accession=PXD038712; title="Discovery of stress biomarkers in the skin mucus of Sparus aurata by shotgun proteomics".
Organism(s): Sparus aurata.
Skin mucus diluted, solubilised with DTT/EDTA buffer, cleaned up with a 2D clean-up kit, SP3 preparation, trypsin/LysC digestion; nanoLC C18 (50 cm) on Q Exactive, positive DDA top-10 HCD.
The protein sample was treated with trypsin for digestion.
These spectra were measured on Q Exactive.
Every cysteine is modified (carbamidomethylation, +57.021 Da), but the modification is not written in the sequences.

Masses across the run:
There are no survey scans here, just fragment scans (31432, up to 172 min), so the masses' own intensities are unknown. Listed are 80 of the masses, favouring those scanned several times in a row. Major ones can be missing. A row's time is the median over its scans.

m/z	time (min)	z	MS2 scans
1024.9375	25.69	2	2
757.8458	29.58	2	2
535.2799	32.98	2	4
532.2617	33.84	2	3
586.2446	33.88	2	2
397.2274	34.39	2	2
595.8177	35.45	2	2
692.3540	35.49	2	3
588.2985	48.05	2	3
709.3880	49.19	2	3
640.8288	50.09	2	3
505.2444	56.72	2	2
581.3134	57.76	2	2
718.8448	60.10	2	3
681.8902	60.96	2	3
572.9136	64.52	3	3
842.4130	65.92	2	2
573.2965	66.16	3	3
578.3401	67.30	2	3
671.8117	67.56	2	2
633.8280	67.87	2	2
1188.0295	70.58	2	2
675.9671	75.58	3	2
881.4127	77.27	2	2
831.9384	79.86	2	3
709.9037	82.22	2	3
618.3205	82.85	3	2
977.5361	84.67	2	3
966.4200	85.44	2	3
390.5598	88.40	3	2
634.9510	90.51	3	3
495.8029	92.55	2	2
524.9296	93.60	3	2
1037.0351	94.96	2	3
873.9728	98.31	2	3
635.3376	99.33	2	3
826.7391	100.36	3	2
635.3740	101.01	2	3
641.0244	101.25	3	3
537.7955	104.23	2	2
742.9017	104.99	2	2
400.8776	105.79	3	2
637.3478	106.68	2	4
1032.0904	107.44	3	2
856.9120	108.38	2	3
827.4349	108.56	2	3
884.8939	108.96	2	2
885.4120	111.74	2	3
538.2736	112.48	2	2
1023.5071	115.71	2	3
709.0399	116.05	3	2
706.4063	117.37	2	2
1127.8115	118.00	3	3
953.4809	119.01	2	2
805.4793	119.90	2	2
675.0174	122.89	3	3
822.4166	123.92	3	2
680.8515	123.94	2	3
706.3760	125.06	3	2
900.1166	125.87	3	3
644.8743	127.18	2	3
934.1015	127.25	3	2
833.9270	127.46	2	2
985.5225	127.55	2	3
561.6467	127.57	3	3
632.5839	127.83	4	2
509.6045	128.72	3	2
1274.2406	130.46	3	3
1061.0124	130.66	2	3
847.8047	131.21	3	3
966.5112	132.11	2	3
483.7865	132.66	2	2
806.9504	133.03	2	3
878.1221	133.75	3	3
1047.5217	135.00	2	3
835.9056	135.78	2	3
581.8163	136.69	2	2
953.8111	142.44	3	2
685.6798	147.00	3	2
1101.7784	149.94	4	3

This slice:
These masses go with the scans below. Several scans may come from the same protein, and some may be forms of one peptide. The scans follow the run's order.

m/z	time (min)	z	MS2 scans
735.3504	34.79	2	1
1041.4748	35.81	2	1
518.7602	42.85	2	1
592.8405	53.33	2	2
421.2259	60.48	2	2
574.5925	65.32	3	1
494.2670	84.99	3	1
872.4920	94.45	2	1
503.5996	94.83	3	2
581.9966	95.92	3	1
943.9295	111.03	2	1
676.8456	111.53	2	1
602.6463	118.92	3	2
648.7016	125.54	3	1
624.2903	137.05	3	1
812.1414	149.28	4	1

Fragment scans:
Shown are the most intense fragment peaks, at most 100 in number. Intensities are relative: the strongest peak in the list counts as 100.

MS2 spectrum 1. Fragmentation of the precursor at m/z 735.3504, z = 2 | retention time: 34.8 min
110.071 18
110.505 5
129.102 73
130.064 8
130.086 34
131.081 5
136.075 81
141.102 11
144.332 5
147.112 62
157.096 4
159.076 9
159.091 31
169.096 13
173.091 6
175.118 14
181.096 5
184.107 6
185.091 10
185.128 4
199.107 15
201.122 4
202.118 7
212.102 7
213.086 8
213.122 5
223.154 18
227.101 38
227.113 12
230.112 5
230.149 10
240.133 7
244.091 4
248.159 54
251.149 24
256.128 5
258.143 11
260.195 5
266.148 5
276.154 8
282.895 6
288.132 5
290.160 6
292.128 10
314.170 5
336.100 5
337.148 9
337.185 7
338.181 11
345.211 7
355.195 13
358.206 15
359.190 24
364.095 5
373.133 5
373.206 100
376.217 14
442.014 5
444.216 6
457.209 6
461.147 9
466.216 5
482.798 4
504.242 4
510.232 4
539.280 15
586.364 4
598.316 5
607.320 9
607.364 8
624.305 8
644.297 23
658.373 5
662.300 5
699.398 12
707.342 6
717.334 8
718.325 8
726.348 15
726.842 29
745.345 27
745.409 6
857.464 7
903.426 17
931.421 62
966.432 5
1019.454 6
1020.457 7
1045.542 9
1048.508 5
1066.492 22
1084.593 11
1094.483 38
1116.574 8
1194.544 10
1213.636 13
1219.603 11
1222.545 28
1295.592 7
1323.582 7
Candidate sequences: {"SRAEAETWYQTK": "good, 90%"}
Peaks accounted for:
129.102,y(1)-H2O
130.086,y(1)-NH3
136.075,Imm-Y
147.112,y(1)
159.091,Imm-W
202.118,internal QT-CO
212.102,internal QT-H2O
227.113,b(2)-NH3
230.112,internal QT
230.149,y(2)-H2O
248.159,y(2)
288.132,internal TW
292.128,internal YQ
358.206,y(3)-H2O
359.190,y(3)-NH3
376.217,y(3)
444.216,b(4)
457.209,b(8)-H2O^2+
466.216,b(8)^2+
539.280,y(4)
644.297,b(6)
662.300,b(11)^2+
707.342,y(5)-H2O
726.348,precursor-H2O^2+
726.842,precursor-NH3^2+
745.345,b(7)
903.426,a(8)
931.421,b(8)
1066.492,a(9)
1094.483,b(9)
1194.544,a(10)
1222.545,b(10)
1295.592,a(11)
1323.582,b(11)

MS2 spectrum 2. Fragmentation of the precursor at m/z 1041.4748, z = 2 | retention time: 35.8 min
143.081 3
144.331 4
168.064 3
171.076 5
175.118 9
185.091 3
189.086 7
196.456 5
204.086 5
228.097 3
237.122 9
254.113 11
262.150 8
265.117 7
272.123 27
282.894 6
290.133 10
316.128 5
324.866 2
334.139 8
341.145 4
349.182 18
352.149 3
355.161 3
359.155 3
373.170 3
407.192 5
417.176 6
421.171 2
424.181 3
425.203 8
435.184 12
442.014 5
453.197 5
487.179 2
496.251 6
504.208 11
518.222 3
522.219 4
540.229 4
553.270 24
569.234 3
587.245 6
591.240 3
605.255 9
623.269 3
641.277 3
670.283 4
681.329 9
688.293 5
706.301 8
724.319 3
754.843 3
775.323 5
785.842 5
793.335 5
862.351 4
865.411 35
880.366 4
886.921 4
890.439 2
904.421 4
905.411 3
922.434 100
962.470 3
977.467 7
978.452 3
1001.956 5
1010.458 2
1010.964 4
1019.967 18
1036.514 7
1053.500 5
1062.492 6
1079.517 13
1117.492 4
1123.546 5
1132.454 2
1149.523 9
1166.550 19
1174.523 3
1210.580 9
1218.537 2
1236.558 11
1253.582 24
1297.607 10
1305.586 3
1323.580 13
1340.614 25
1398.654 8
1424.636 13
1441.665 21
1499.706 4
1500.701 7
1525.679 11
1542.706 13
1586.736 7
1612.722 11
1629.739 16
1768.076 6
Candidate sequences: {"TSTYSTTSSSR[+0.9840]GPSQGFSSR": "good, 90%"}
Peaks accounted for:
171.076,b(2)-H2O
175.118,y(1)
185.091,internal PS
189.086,b(2)
237.122,internal TY-CO
262.150,y(2)
265.117,internal TY
272.123,b(3)-H2O
290.133,b(3)
334.139,internal STY-H2O
349.182,y(3)
352.149,internal STY
425.203,a(4)
435.184,b(4)-H2O
453.197,b(4)
496.251,y(4)
522.219,b(5)-H2O
540.229,b(5)
553.270,y(5)
623.269,b(6)-H2O
641.277,b(6)
681.329,y(6)
724.319,b(7)-H2O
865.411,y(8)
904.421,y(9)-H2O
905.411,y(9)-NH3
922.434,y(9)
1062.492,y(10)-NH3
1079.517,y(10)
1149.523,y(11)-NH3
1166.550,y(11)
1236.558,y(12)-NH3
1253.582,y(12)
1323.580,y(13)-NH3
1340.614,y(13)
1424.636,y(14)-NH3
1441.665,y(14)
1525.679,y(15)-NH3
1542.706,y(15)
1612.722,y(16)-NH3
1629.739,y(16)

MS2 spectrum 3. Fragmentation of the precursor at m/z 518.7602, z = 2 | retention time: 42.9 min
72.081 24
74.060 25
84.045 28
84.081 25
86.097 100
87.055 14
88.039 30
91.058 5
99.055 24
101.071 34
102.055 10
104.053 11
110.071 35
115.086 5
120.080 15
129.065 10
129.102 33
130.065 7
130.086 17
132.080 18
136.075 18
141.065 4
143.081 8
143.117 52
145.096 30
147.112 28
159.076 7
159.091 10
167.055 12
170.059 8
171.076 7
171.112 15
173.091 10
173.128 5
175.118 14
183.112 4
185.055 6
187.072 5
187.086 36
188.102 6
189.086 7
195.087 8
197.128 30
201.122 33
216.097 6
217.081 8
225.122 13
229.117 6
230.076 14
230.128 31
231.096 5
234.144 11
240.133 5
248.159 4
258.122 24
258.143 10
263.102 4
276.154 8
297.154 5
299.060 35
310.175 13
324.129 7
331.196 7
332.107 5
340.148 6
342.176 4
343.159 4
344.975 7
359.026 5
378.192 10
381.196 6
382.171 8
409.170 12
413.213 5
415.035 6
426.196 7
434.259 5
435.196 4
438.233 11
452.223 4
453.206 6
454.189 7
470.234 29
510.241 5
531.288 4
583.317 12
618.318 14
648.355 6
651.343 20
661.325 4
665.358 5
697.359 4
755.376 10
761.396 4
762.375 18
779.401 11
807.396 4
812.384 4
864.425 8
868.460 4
Candidate sequences: {"[-17.0265]-QLDNLGHEK": "good, 90%"}
Peaks accounted for:
84.045,a(1)
84.081,Imm-K-NH3
86.097,Imm-L/I
87.055,Imm-N
88.039,Imm-D
101.071,Imm-Q
102.055,Imm-E
110.071,Imm-H
129.102,y(1)-H2O
130.086,y(1)-NH3
147.112,y(1)
197.128,a(2)
225.122,b(2)
258.143,y(2)-H2O
276.154,y(2)
324.129,internal GHE
340.148,b(3)
343.159,internal LDN
413.213,y(3)
426.196,a(4)
452.223,y(4)-H2O
453.206,y(4)-NH3
454.189,b(4)
470.234,y(4)
510.241,precursor-NH3^2+
583.317,y(5)
697.359,y(6)
812.384,y(7)
Further peaks fit a co-eluting peptide: NTQNDLLHSENIR, charge 3, m/z 518.59; its peaks: y(1) 175.118, b(2) 216.097, y(4) 531.288, y(5) 618.318, y(6) 755.376, y(7) 868.460

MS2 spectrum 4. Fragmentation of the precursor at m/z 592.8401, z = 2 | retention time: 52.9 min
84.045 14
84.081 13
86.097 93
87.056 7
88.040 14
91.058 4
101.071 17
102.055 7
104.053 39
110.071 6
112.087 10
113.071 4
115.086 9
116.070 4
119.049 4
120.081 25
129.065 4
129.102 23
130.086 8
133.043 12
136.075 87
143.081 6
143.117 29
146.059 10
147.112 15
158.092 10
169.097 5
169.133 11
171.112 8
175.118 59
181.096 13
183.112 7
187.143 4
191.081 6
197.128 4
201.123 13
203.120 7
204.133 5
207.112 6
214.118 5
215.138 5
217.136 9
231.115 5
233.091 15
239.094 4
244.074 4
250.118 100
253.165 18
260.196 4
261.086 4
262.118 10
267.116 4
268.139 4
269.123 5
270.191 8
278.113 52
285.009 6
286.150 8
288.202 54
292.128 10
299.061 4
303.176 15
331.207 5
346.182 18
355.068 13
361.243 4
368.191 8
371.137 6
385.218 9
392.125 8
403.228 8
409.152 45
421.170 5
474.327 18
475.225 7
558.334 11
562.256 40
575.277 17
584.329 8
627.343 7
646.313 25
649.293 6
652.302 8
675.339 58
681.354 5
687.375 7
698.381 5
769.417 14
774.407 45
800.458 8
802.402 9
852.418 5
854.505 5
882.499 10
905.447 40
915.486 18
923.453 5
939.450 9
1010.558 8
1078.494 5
Candidate sequences: {"IRDLEAALQR": "firm, 99%"}
Peaks accounted for:
84.045,Imm-E-H2O
86.097,Imm-L/I
88.040,Imm-D
101.071,Imm-Q
102.055,Imm-E
112.087,Imm-R-NH3
158.092,y(1)-NH3
175.118,y(1)
253.165,b(2)-NH3
270.191,b(2)
286.150,y(2)-NH3
303.176,y(2)
368.191,b(3)-NH3
385.218,b(3)
558.334,y(5)
584.329,precursor-NH3^2+
627.343,b(5)
681.354,b(6)-NH3
687.375,y(6)
698.381,b(6)
769.417,b(7)
800.458,y(7)
854.505,a(8)
882.499,b(8)
915.486,y(8)
1010.558,b(9)

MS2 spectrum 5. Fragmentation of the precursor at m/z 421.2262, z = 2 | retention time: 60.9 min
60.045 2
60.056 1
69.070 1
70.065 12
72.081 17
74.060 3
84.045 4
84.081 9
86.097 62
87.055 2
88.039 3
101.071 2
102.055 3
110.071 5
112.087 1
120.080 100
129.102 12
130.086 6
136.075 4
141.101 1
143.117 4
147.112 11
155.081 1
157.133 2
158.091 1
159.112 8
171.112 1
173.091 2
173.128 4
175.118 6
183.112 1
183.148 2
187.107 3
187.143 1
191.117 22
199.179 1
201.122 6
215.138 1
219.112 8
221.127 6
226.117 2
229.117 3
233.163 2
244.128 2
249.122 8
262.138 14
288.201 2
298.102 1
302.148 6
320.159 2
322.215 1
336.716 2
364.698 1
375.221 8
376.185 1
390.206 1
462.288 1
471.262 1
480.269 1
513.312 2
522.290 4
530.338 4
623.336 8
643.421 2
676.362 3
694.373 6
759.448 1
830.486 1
Candidate sequences: {"FATFIDK": "firm, 99%"}
Peaks accounted for:
74.060,Imm-T
84.081,Imm-K-NH3
86.097,Imm-L/I
88.039,Imm-D
120.080,Imm-F
129.102,y(1)-H2O
130.086,y(1)-NH3
147.112,y(1)
155.081,internal AT-H2O
173.091,internal AT
191.117,a(2)
201.122,internal ID-CO
219.112,b(2)
221.127,internal TF-CO
229.117,internal ID
244.128,y(2)-H2O
249.122,internal TF
262.138,y(2)
302.148,b(3)-H2O
320.159,b(3)
375.221,y(3)
376.185,internal FID
522.290,y(4)
623.336,y(5)
676.362,y(6)-H2O
694.373,y(6)

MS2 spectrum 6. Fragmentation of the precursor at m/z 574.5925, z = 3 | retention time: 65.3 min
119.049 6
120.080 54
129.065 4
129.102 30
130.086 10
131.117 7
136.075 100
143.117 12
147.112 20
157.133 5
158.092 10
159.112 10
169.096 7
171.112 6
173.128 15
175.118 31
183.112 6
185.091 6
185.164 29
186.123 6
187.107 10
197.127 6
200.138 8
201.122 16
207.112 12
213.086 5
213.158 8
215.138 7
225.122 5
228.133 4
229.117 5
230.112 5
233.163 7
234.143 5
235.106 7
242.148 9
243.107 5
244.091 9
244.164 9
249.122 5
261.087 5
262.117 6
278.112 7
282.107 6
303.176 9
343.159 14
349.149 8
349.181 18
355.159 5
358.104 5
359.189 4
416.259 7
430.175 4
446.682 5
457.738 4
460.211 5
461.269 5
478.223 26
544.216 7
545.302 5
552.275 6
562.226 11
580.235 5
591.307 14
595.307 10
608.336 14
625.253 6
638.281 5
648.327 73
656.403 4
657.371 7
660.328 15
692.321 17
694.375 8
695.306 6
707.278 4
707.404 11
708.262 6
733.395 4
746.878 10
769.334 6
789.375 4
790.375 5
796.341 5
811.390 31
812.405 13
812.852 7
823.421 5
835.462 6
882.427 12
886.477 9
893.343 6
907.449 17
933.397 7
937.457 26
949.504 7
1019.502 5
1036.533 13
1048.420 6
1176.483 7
Candidate sequences: {"QTSMNYNAYGLESSR as its M+1 isotope": "firm, 99%"}
Peaks accounted for:
136.075,Imm-Y
158.092,y(1)-NH3
175.118,y(1)
213.086,b(2)-NH3
230.112,b(2)
349.149,internal YNA
349.181,y(3)
430.175,b(4)-H2O
460.211,y(4)-H2O
478.223,y(4)
544.216,b(5)-H2O
562.226,b(5)
591.307,y(5)
648.327,y(6)
707.278,b(6)-H2O
708.262,b(6)-NH3
811.390,y(7)
882.427,y(8)
893.343,b(8)-NH3

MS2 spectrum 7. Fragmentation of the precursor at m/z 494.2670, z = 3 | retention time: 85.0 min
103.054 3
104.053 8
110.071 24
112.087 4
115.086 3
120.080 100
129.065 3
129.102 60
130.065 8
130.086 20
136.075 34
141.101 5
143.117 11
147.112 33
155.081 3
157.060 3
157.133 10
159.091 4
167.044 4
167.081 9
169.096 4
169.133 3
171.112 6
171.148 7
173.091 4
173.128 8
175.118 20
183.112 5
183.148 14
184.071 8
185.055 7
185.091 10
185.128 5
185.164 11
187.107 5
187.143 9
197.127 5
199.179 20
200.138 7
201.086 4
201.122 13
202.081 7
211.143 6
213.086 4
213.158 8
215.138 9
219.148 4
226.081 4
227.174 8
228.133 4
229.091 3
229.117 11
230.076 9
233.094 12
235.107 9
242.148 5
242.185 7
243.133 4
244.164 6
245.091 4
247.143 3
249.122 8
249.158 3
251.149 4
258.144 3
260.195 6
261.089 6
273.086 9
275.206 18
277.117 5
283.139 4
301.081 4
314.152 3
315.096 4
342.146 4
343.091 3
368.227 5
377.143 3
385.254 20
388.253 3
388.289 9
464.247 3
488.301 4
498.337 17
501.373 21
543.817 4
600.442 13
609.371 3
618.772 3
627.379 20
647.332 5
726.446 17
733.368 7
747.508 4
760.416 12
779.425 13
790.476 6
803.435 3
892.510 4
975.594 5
Candidate sequences: {"NDFENNFVLIKK": "firm, 99%"}
Peaks accounted for:
120.080,Imm-F
129.102,y(1)-H2O
130.086,y(1)-NH3
147.112,y(1)
202.081,a(2)
230.076,b(2)
275.206,y(2)
377.143,b(3)
388.289,y(3)
488.301,y(8)^2+
501.373,y(4)
543.817,y(9)-H2O^2+
600.442,y(5)
747.508,y(6)
975.594,y(8)

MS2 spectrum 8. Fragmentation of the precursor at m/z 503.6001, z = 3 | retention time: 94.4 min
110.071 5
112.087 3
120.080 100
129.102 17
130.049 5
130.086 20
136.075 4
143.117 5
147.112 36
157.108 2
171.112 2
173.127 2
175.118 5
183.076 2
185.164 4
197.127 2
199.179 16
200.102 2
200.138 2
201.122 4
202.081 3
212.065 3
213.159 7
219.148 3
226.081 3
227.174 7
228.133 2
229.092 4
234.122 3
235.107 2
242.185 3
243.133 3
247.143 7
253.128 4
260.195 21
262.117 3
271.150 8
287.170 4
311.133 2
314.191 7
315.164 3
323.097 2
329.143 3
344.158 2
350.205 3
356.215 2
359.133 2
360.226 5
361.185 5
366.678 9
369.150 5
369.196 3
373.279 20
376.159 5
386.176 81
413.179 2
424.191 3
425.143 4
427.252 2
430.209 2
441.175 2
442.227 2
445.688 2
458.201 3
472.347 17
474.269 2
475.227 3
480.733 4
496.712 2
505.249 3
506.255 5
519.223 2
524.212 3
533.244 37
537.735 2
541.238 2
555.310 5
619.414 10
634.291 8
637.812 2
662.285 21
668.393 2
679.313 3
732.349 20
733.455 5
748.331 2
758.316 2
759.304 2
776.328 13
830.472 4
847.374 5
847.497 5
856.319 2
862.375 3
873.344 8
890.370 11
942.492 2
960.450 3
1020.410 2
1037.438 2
Candidate sequences: {"RNDFENNFVLIK": "firm, 99%"}
Peaks accounted for:
112.087,Imm-R-NH3
120.080,Imm-F
129.102,y(1)-H2O
130.086,y(1)-NH3
147.112,y(1)
185.164,internal VL-CO
199.179,internal LI-CO
213.159,internal VL
219.148,internal FV-CO
227.174,internal LI
229.092,internal NN
234.122,internal NF-CO
242.185,y(2)-H2O
247.143,internal FV
260.195,y(2)
262.117,internal NF
271.150,b(2)
360.226,internal FVL
361.185,internal NFV
369.150,b(3)-NH3
373.279,y(3)
376.159,internal NNF
386.176,b(3)
445.688,b(7)^2+
472.347,y(4)
474.269,internal NFVL
475.227,internal NNFV
505.249,a(4)
519.223,b(8)^2+
533.244,b(4)
619.414,y(5)
634.291,a(5)
662.285,b(5)
733.455,y(6)
748.331,a(6)
758.316,b(6)-H2O
759.304,b(6)-NH3
776.328,b(6)
830.472,y(7)-NH3
847.497,y(7)
862.375,a(7)
873.344,b(7)-NH3
890.370,b(7)
1020.410,b(8)-NH3
1037.438,b(8)

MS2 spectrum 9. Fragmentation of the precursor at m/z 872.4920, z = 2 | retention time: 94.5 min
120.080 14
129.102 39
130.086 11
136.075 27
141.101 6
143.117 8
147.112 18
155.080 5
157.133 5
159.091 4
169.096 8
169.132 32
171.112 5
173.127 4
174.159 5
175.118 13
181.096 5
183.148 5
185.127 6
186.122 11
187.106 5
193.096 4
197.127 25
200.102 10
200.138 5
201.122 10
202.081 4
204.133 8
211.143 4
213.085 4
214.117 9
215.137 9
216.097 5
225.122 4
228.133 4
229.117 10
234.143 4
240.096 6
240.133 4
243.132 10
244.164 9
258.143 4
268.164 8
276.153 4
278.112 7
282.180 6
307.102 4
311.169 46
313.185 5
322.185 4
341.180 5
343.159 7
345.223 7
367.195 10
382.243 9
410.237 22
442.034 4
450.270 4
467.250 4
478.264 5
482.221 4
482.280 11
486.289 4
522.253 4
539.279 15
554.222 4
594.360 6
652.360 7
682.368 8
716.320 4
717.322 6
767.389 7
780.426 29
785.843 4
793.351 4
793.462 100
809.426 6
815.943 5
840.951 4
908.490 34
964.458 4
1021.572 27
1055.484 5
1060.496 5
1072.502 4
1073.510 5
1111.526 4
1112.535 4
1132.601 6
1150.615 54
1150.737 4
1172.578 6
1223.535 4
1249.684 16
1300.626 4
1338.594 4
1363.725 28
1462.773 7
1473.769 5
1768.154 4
Candidate sequences: {"LAPVNVEIDPTIHGIR": "firm, 99%"}
Peaks accounted for:
157.133,a(2)
175.118,y(1)
185.127,b(2)
268.164,internal APV
282.180,b(3)
311.169,internal PVN
313.185,internal VNV
343.159,internal NVE
345.223,y(3)
410.237,internal PVNV
478.264,b(5)-NH3
482.280,y(4)
539.279,internal PVNVE
594.360,b(6)
652.360,internal PVNVEI
682.368,y(12)^2+
780.426,y(14)^2+
793.462,y(7)
815.943,y(15)^2+
908.490,y(8)
1021.572,y(9)
1150.615,y(10)
1249.684,y(11)
1363.725,y(12)

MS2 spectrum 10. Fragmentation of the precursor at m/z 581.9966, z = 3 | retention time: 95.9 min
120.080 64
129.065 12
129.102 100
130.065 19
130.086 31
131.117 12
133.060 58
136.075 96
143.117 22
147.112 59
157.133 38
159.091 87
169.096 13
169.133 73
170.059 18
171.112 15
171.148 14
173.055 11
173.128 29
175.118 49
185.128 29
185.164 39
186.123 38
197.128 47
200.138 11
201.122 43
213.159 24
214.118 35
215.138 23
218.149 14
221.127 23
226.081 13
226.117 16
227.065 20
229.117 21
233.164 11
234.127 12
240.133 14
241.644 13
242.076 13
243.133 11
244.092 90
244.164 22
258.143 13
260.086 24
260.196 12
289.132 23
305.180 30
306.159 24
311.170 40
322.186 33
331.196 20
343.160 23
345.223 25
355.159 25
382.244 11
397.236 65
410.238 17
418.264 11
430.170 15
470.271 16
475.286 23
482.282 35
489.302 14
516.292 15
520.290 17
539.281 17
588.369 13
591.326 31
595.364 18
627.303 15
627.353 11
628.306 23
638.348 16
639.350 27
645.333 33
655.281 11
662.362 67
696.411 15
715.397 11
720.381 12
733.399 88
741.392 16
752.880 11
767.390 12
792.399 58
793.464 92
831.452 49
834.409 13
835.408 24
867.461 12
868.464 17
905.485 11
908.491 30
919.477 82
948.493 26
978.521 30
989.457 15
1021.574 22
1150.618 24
The same neutral mass as scan 9, in a different charge state. Shared peaks include scan 9's b(2), y(1), y(3), y(4), y(7), y(8), y(9) and y(10).
Candidate sequences: {"LAPVNVEIDPTIHGIR": "firm, 99%"}
Peaks accounted for:
157.133,a(2)
175.118,y(1)
185.128,b(2)
241.644,y(4)^2+
345.223,y(3)
397.236,y(7)^2+
482.282,y(4)
595.364,y(5)
696.411,y(6)
720.381,b(14)-NH3^2+
793.464,y(7)
908.491,y(8)
1021.574,y(9)
1150.618,y(10)

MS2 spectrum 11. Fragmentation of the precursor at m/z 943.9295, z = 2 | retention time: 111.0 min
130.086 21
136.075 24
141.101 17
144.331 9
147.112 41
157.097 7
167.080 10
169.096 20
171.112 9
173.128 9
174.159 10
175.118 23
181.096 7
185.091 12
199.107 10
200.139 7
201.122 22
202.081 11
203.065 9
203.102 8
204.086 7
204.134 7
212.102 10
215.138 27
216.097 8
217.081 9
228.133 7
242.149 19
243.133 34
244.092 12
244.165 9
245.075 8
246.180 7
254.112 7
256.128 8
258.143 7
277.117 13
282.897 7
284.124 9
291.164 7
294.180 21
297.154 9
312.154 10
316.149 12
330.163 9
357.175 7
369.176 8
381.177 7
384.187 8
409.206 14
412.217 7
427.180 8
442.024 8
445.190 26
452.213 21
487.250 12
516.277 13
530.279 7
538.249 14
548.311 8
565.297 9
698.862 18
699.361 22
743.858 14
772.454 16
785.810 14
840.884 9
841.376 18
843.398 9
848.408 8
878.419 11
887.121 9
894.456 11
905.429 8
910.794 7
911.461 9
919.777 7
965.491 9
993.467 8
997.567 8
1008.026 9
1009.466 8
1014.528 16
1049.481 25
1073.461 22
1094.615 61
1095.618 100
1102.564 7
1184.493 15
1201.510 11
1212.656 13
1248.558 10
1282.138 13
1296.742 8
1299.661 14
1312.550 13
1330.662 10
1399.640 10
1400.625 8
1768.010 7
Candidate sequences: {"LESDLQQMTGM[+15.9949]VEDFK": "good, 95%"}
Peaks accounted for:
130.086,y(1)-NH3
147.112,y(1)
215.138,a(2)
243.133,b(2)
294.180,y(2)
312.154,b(3)-H2O
316.149,internal SDL
330.163,b(3)
357.175,internal DLQ
409.206,y(3)
427.180,b(4)-H2O
445.190,b(4)
538.249,y(4)
841.376,y(7)
878.419,y(8)-CH4SO
1009.466,y(9)-CH4SO
1073.461,y(9)
1184.493,y(10)-NH3
1201.510,y(10)
1312.550,y(11)-NH3

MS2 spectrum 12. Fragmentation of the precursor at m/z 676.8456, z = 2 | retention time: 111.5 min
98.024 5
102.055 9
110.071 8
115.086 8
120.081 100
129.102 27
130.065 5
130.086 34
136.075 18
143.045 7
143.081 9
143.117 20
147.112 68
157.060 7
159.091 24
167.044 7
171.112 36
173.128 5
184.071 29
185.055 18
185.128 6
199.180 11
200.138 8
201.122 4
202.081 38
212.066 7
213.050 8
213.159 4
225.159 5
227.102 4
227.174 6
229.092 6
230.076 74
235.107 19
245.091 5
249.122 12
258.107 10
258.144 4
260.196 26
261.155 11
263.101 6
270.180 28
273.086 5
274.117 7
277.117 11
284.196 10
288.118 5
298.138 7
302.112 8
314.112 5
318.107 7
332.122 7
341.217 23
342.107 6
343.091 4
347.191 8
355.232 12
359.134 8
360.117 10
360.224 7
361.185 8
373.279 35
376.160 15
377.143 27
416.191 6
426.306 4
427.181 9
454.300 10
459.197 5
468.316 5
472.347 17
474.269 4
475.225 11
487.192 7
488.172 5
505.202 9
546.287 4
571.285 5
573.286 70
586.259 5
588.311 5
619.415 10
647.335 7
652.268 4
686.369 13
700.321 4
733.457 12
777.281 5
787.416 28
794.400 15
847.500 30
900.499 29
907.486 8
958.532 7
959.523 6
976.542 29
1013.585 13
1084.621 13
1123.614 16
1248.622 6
Against scan 7, this peptide measures about 128.10 Da lighter. Shared peaks include scan 7's b(2), b(3) and y(1). Shifted by that mass: scan 7's y(4) to 373.279 (y(3) here), y(5) to 472.347 (y(4) here), y(6) to 619.415 (y(5) here), y(8) to 847.500 (y(7) here).
Candidate sequences: {"NDFENNFVLIK": "firm, 99%"}
Peaks accounted for:
102.055,Imm-E
120.081,Imm-F
129.102,y(1)-H2O
130.086,y(1)-NH3
147.112,y(1)
202.081,a(2)
212.066,b(2)-H2O
213.050,b(2)-NH3
230.076,b(2)
260.196,y(2)
359.134,b(3)-H2O
360.117,b(3)-NH3
360.224,internal FVL
361.185,internal NFV
373.279,y(3)
376.160,internal NNF
377.143,b(3)
472.347,y(4)
474.269,internal NFVL
475.225,internal NNFV
488.172,b(4)-H2O
505.202,internal FENN
619.415,y(5)
733.457,y(6)
847.500,y(7)
958.532,y(8)-H2O
959.523,y(8)-NH3
976.542,y(8)
1123.614,y(9)
Further peaks fit a co-eluting peptide: AVVALLTIPEAEK, charge 2, m/z 677.40; its peaks: b(2) 171.112, b(3) 270.180, b(4) 341.217, y(3) 347.191, b(5) 454.300, y(5) 573.286, y(6) 686.369, y(7) 787.416, y(8) 900.499, y(9) 1013.585, y(10) 1084.621

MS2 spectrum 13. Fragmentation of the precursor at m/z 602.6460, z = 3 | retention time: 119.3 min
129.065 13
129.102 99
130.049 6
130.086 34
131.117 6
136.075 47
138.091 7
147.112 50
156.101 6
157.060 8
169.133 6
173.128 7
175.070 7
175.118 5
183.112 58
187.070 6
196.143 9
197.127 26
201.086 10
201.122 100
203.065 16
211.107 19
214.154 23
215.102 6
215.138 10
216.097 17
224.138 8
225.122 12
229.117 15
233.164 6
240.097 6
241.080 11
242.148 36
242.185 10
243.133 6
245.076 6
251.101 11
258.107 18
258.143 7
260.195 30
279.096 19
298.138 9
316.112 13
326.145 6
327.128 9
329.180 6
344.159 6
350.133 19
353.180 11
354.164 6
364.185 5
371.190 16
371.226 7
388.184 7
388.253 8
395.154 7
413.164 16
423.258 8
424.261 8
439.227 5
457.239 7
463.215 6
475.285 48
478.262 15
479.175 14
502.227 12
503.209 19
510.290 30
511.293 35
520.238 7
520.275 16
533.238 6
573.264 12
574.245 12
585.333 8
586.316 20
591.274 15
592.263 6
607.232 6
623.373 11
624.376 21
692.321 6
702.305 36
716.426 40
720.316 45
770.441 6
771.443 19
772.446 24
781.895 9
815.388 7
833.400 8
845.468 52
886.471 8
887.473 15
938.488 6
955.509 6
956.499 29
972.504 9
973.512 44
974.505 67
Candidate sequences: {"QIYDAEIQELQSQIK": "firm, 99%"}
Peaks accounted for:
129.102,y(1)-H2O
130.086,y(1)-NH3
136.075,Imm-Y
147.112,y(1)
187.070,internal DA
201.086,internal AE
214.154,a(2)
215.138,internal EI-CO
216.097,internal QS
224.138,b(2)-H2O
225.122,b(2)-NH3
240.097,internal QE-H2O
242.148,b(2)
242.185,y(2)-H2O
243.133,internal EI
251.101,internal YD-CO
258.107,internal QE
260.195,y(2)
279.096,internal YD
316.112,internal DAE
329.180,internal LQS
350.133,internal YDA
353.180,internal EIQ-H2O
371.190,internal EIQ
371.226,y(3)-NH3
388.184,b(3)-NH3
388.253,y(3)
457.239,internal LQSQ
463.215,internal IYDA
475.285,y(4)
478.262,y(8)-H2O^2+
479.175,internal YDAE
502.227,b(4)-H2O
503.209,b(4)-NH3
520.238,b(4)
573.264,b(5)-H2O
574.245,b(5)-NH3
585.333,y(5)-H2O
586.316,y(5)-NH3
591.274,b(5)
692.321,a(6)
702.305,b(6)-H2O
716.426,y(6)
720.316,b(6)
815.388,b(7)-H2O
833.400,b(7)
845.468,y(7)
955.509,y(8)-H2O
956.499,y(8)-NH3

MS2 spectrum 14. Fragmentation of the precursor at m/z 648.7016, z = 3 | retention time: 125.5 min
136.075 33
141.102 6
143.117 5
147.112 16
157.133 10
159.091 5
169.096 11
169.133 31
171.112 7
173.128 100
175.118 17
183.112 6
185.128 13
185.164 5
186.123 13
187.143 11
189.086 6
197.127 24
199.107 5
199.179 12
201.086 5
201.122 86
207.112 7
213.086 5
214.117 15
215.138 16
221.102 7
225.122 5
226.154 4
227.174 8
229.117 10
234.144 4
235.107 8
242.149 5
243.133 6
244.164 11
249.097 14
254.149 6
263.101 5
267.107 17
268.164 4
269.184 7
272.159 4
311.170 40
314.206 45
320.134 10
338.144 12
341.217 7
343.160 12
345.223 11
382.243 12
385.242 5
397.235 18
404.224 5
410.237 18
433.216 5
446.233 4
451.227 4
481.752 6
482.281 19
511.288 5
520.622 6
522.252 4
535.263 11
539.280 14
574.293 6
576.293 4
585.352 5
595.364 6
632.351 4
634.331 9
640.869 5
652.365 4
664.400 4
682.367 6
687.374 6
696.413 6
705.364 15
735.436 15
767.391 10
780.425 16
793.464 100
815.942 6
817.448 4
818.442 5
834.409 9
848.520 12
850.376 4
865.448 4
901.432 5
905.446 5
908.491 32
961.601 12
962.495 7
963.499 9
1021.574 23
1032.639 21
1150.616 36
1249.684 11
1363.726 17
Compared with scan 9, the neutral mass is about 200.11 Da heavier. Recurring here: that scan's y(8), y(9), y(10), y(11), y(12), y(12)^2+, y(14)^2+ and y(15)^2+. Moved by the same mass: scan 9's b(2) to 385.242 (b(4) here).
Candidate sequences: {"SLLAPVNVEIDPTIHGIR": "firm, 99%"}
Peaks accounted for:
141.102,internal AP-CO
143.117,internal GI-CO
157.133,internal LA-CO
169.096,internal AP
169.133,internal PV-CO
171.112,internal GI
173.128,a(2)
175.118,y(1)
183.112,b(2)-H2O
185.128,internal LA
186.123,internal VN-CO
187.143,internal TI-CO
197.127,internal PV
199.107,internal PT
199.179,internal LL-CO
201.122,b(2)
213.086,internal DP
214.117,internal VN
215.138,internal TI
225.122,internal EI-H2O
227.174,internal LL
229.117,internal VE
243.133,internal EI
268.164,internal APV
311.170,internal PVN
314.206,b(3)
343.160,internal NVE
345.223,y(3)
385.242,b(4)
397.235,y(7)^2+
410.237,internal PVNV
446.233,y(8)-NH3^2+
482.281,y(4)
511.288,y(9)^2+
539.280,internal PVNVE
595.364,y(5)
652.365,internal PVNVEI
682.367,y(12)^2+
696.413,y(6)
780.425,y(14)^2+
793.464,y(7)
815.942,y(15)^2+
908.491,y(8)
1021.574,y(9)
1150.616,y(10)
1249.684,y(11)
1363.726,y(12)

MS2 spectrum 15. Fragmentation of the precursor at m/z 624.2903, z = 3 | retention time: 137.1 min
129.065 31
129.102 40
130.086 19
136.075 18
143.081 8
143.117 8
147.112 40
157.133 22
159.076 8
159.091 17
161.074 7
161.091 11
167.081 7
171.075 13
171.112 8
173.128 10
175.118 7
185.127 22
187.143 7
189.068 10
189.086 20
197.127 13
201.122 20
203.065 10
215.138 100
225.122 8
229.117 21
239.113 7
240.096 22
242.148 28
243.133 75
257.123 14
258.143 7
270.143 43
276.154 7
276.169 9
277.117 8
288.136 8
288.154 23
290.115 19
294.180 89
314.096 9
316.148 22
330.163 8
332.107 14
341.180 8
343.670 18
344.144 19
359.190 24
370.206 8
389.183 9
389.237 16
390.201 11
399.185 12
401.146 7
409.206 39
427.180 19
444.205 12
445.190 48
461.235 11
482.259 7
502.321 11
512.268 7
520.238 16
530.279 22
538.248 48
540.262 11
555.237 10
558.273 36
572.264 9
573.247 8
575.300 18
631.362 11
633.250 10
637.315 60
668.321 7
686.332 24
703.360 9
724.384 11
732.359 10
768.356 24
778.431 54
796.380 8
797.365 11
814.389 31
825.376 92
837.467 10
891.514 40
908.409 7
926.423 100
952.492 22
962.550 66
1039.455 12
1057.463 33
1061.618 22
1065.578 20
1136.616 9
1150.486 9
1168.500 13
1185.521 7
Compared with scan 11, the neutral mass is about 16.00 Da lighter. Recurring here: scan 11's b(2), b(3), b(4), y(1), y(2), y(3) and y(4). Shifted by that mass: scan 11's y(7) to 825.376, y(9) to 1057.463, y(10) to 1185.521.
Candidate sequences: {"LESDLQQMTGMVEDFK": "firm, 99%"}
Peaks accounted for:
129.102,y(1)-H2O
130.086,y(1)-NH3
147.112,y(1)
159.076,internal TG
161.074,internal GM-CO
189.068,internal GM
201.122,internal DL-CO
203.065,internal SD
215.138,a(2)
225.122,b(2)-H2O
229.117,internal DL
242.148,internal LQ
243.133,b(2)
257.123,internal QQ
276.169,y(2)-H2O
288.136,internal GMV
290.115,internal MTG
294.180,y(2)
314.096,internal ESD-H2O
316.148,internal SDL
330.163,b(3)
332.107,internal ESD
344.144,internal VED
370.206,internal LQQ
389.183,internal TGMV
409.206,y(3)
427.180,b(4)-H2O
444.205,internal SDLQ
445.190,b(4)
520.238,y(4)-H2O
530.279,a(5)
538.248,y(4)
540.262,b(5)-H2O
558.273,b(5)
637.315,y(5)
668.321,b(6)-H2O
686.332,b(6)
768.356,y(6)
796.380,b(7)-H2O
797.365,b(7)-NH3
814.389,b(7)
825.376,y(7)
908.409,y(8)-H2O
926.423,y(8)
1039.455,y(9)-H2O
1057.463,y(9)
1168.500,y(10)-NH3
1185.521,y(10)

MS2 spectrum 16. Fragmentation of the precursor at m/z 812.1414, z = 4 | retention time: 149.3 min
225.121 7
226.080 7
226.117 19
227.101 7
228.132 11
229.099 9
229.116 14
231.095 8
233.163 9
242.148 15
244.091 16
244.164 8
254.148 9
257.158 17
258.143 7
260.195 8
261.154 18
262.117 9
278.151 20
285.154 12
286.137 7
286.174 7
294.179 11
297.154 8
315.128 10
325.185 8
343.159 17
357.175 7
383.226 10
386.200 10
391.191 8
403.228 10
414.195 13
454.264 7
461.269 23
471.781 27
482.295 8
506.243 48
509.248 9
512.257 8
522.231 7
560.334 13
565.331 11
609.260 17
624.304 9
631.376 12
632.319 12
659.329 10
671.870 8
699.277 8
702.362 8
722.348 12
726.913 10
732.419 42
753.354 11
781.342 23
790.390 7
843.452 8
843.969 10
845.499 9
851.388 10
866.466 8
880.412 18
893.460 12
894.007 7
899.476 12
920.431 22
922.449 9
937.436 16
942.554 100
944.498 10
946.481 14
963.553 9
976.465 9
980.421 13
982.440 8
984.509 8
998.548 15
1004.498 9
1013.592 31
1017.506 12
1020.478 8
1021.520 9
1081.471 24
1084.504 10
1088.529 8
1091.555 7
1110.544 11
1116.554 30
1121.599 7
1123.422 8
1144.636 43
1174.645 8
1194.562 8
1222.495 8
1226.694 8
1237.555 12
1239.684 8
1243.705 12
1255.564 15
Candidate sequences: {"AGGVEFGYVGFGGGMGGGMANEVMAPITAVTVNK": "firm, 99%"}
Peaks accounted for:
257.158,a(4)
261.154,y(2)
262.117,internal GFG
285.154,b(4)
286.137,internal GVE
286.174,internal ITA
315.128,internal ANE
343.159,internal NEV
383.226,internal APIT
386.200,a(5)
414.195,b(5)
461.269,y(4)
471.781,y(9)^2+
482.295,internal PITAV
560.334,y(5)
631.376,y(6)
732.419,y(7)
753.354,a(8)
781.342,b(8)
845.499,y(8)
880.412,b(9)
937.436,b(10)
942.554,y(9)
1013.592,y(10)
1084.504,b(11)
1144.636,y(11)
1237.555,b(14)-H2O
1243.705,y(12)
1255.564,b(14)

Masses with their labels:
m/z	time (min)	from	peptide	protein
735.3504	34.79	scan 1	SRAEAETWYQTK	Keratin, type II cytoskeletal 8-like (A0A671XHD7) (or a close relative)
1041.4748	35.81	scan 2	TSTYSTTSSSR[+0.9840]GPSQGFSSR	Keratin, type II cytoskeletal 8-like (A0A671XHD7) (or a close relative)
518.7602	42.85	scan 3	[-17.0265]-QLDNLGHEK	Keratin, type II cytoskeletal 8-like (A0A671XHD7) (or a close relative)
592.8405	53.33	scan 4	IRDLEAALQR	Keratin, type II cytoskeletal 8-like (A0A671XHD7) (or a close relative)
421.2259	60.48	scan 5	FATFIDK	Keratin, type II cytoskeletal 8-like (A0A671XHD7) (or a close relative)
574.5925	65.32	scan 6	QTSMNYNAYGLESSR as its M+1 isotope	Keratin, type II cytoskeletal 8-like (A0A671XHD7) (or a close relative)
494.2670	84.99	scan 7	NDFENNFVLIKK	Keratin, type II cytoskeletal 8-like (A0A671XHD7) (or a close relative)
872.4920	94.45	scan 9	LAPVNVEIDPTIHGIR	Keratin, type II cytoskeletal 8-like (A0A671XHD7) (or a close relative)
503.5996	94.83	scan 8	RNDFENNFVLIK	Keratin, type II cytoskeletal 8-like (A0A671XHD7) (or a close relative)
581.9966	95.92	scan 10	LAPVNVEIDPTIHGIR	Keratin, type II cytoskeletal 8-like (A0A671XHD7) (or a close relative)
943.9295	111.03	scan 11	LESDLQQMTGM[+15.9949]VEDFK	Keratin, type II cytoskeletal 8-like (A0A671XHD7) (or a close relative)
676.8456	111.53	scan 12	NDFENNFVLIK	Keratin, type II cytoskeletal 8-like (A0A671XHD7) (or a close relative)
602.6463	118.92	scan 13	QIYDAEIQELQSQIK	Keratin, type II cytoskeletal 8-like (A0A671XHD7) (or a close relative)
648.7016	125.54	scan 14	SLLAPVNVEIDPTIHGIR	Keratin, type II cytoskeletal 8-like (A0A671XHD7) (or a close relative)
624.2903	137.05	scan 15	LESDLQQMTGMVEDFK	Keratin, type II cytoskeletal 8-like (A0A671XHD7) (or a close relative)
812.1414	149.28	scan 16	AGGVEFGYVGFGGGMGGGMANEVMAPITAVTVNK	Keratin, type II cytoskeletal 8-like (A0A671XHD7) (or a close relative)

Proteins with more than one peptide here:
- Scans 1, 2, 3, 4, 5, 6, 7, 8, 9, 10, 11, 12, 13, 14, 15 and 16: 14 peptides of Keratin, type II cytoskeletal 8-like (LOC115583920, A0A671XHD7). These scans cover residues 34-53, 106-157, 171-177, 219-227, 230-245, 255-267, 295-309, 343-354, 422-431 and 482-496 of its 613 residues.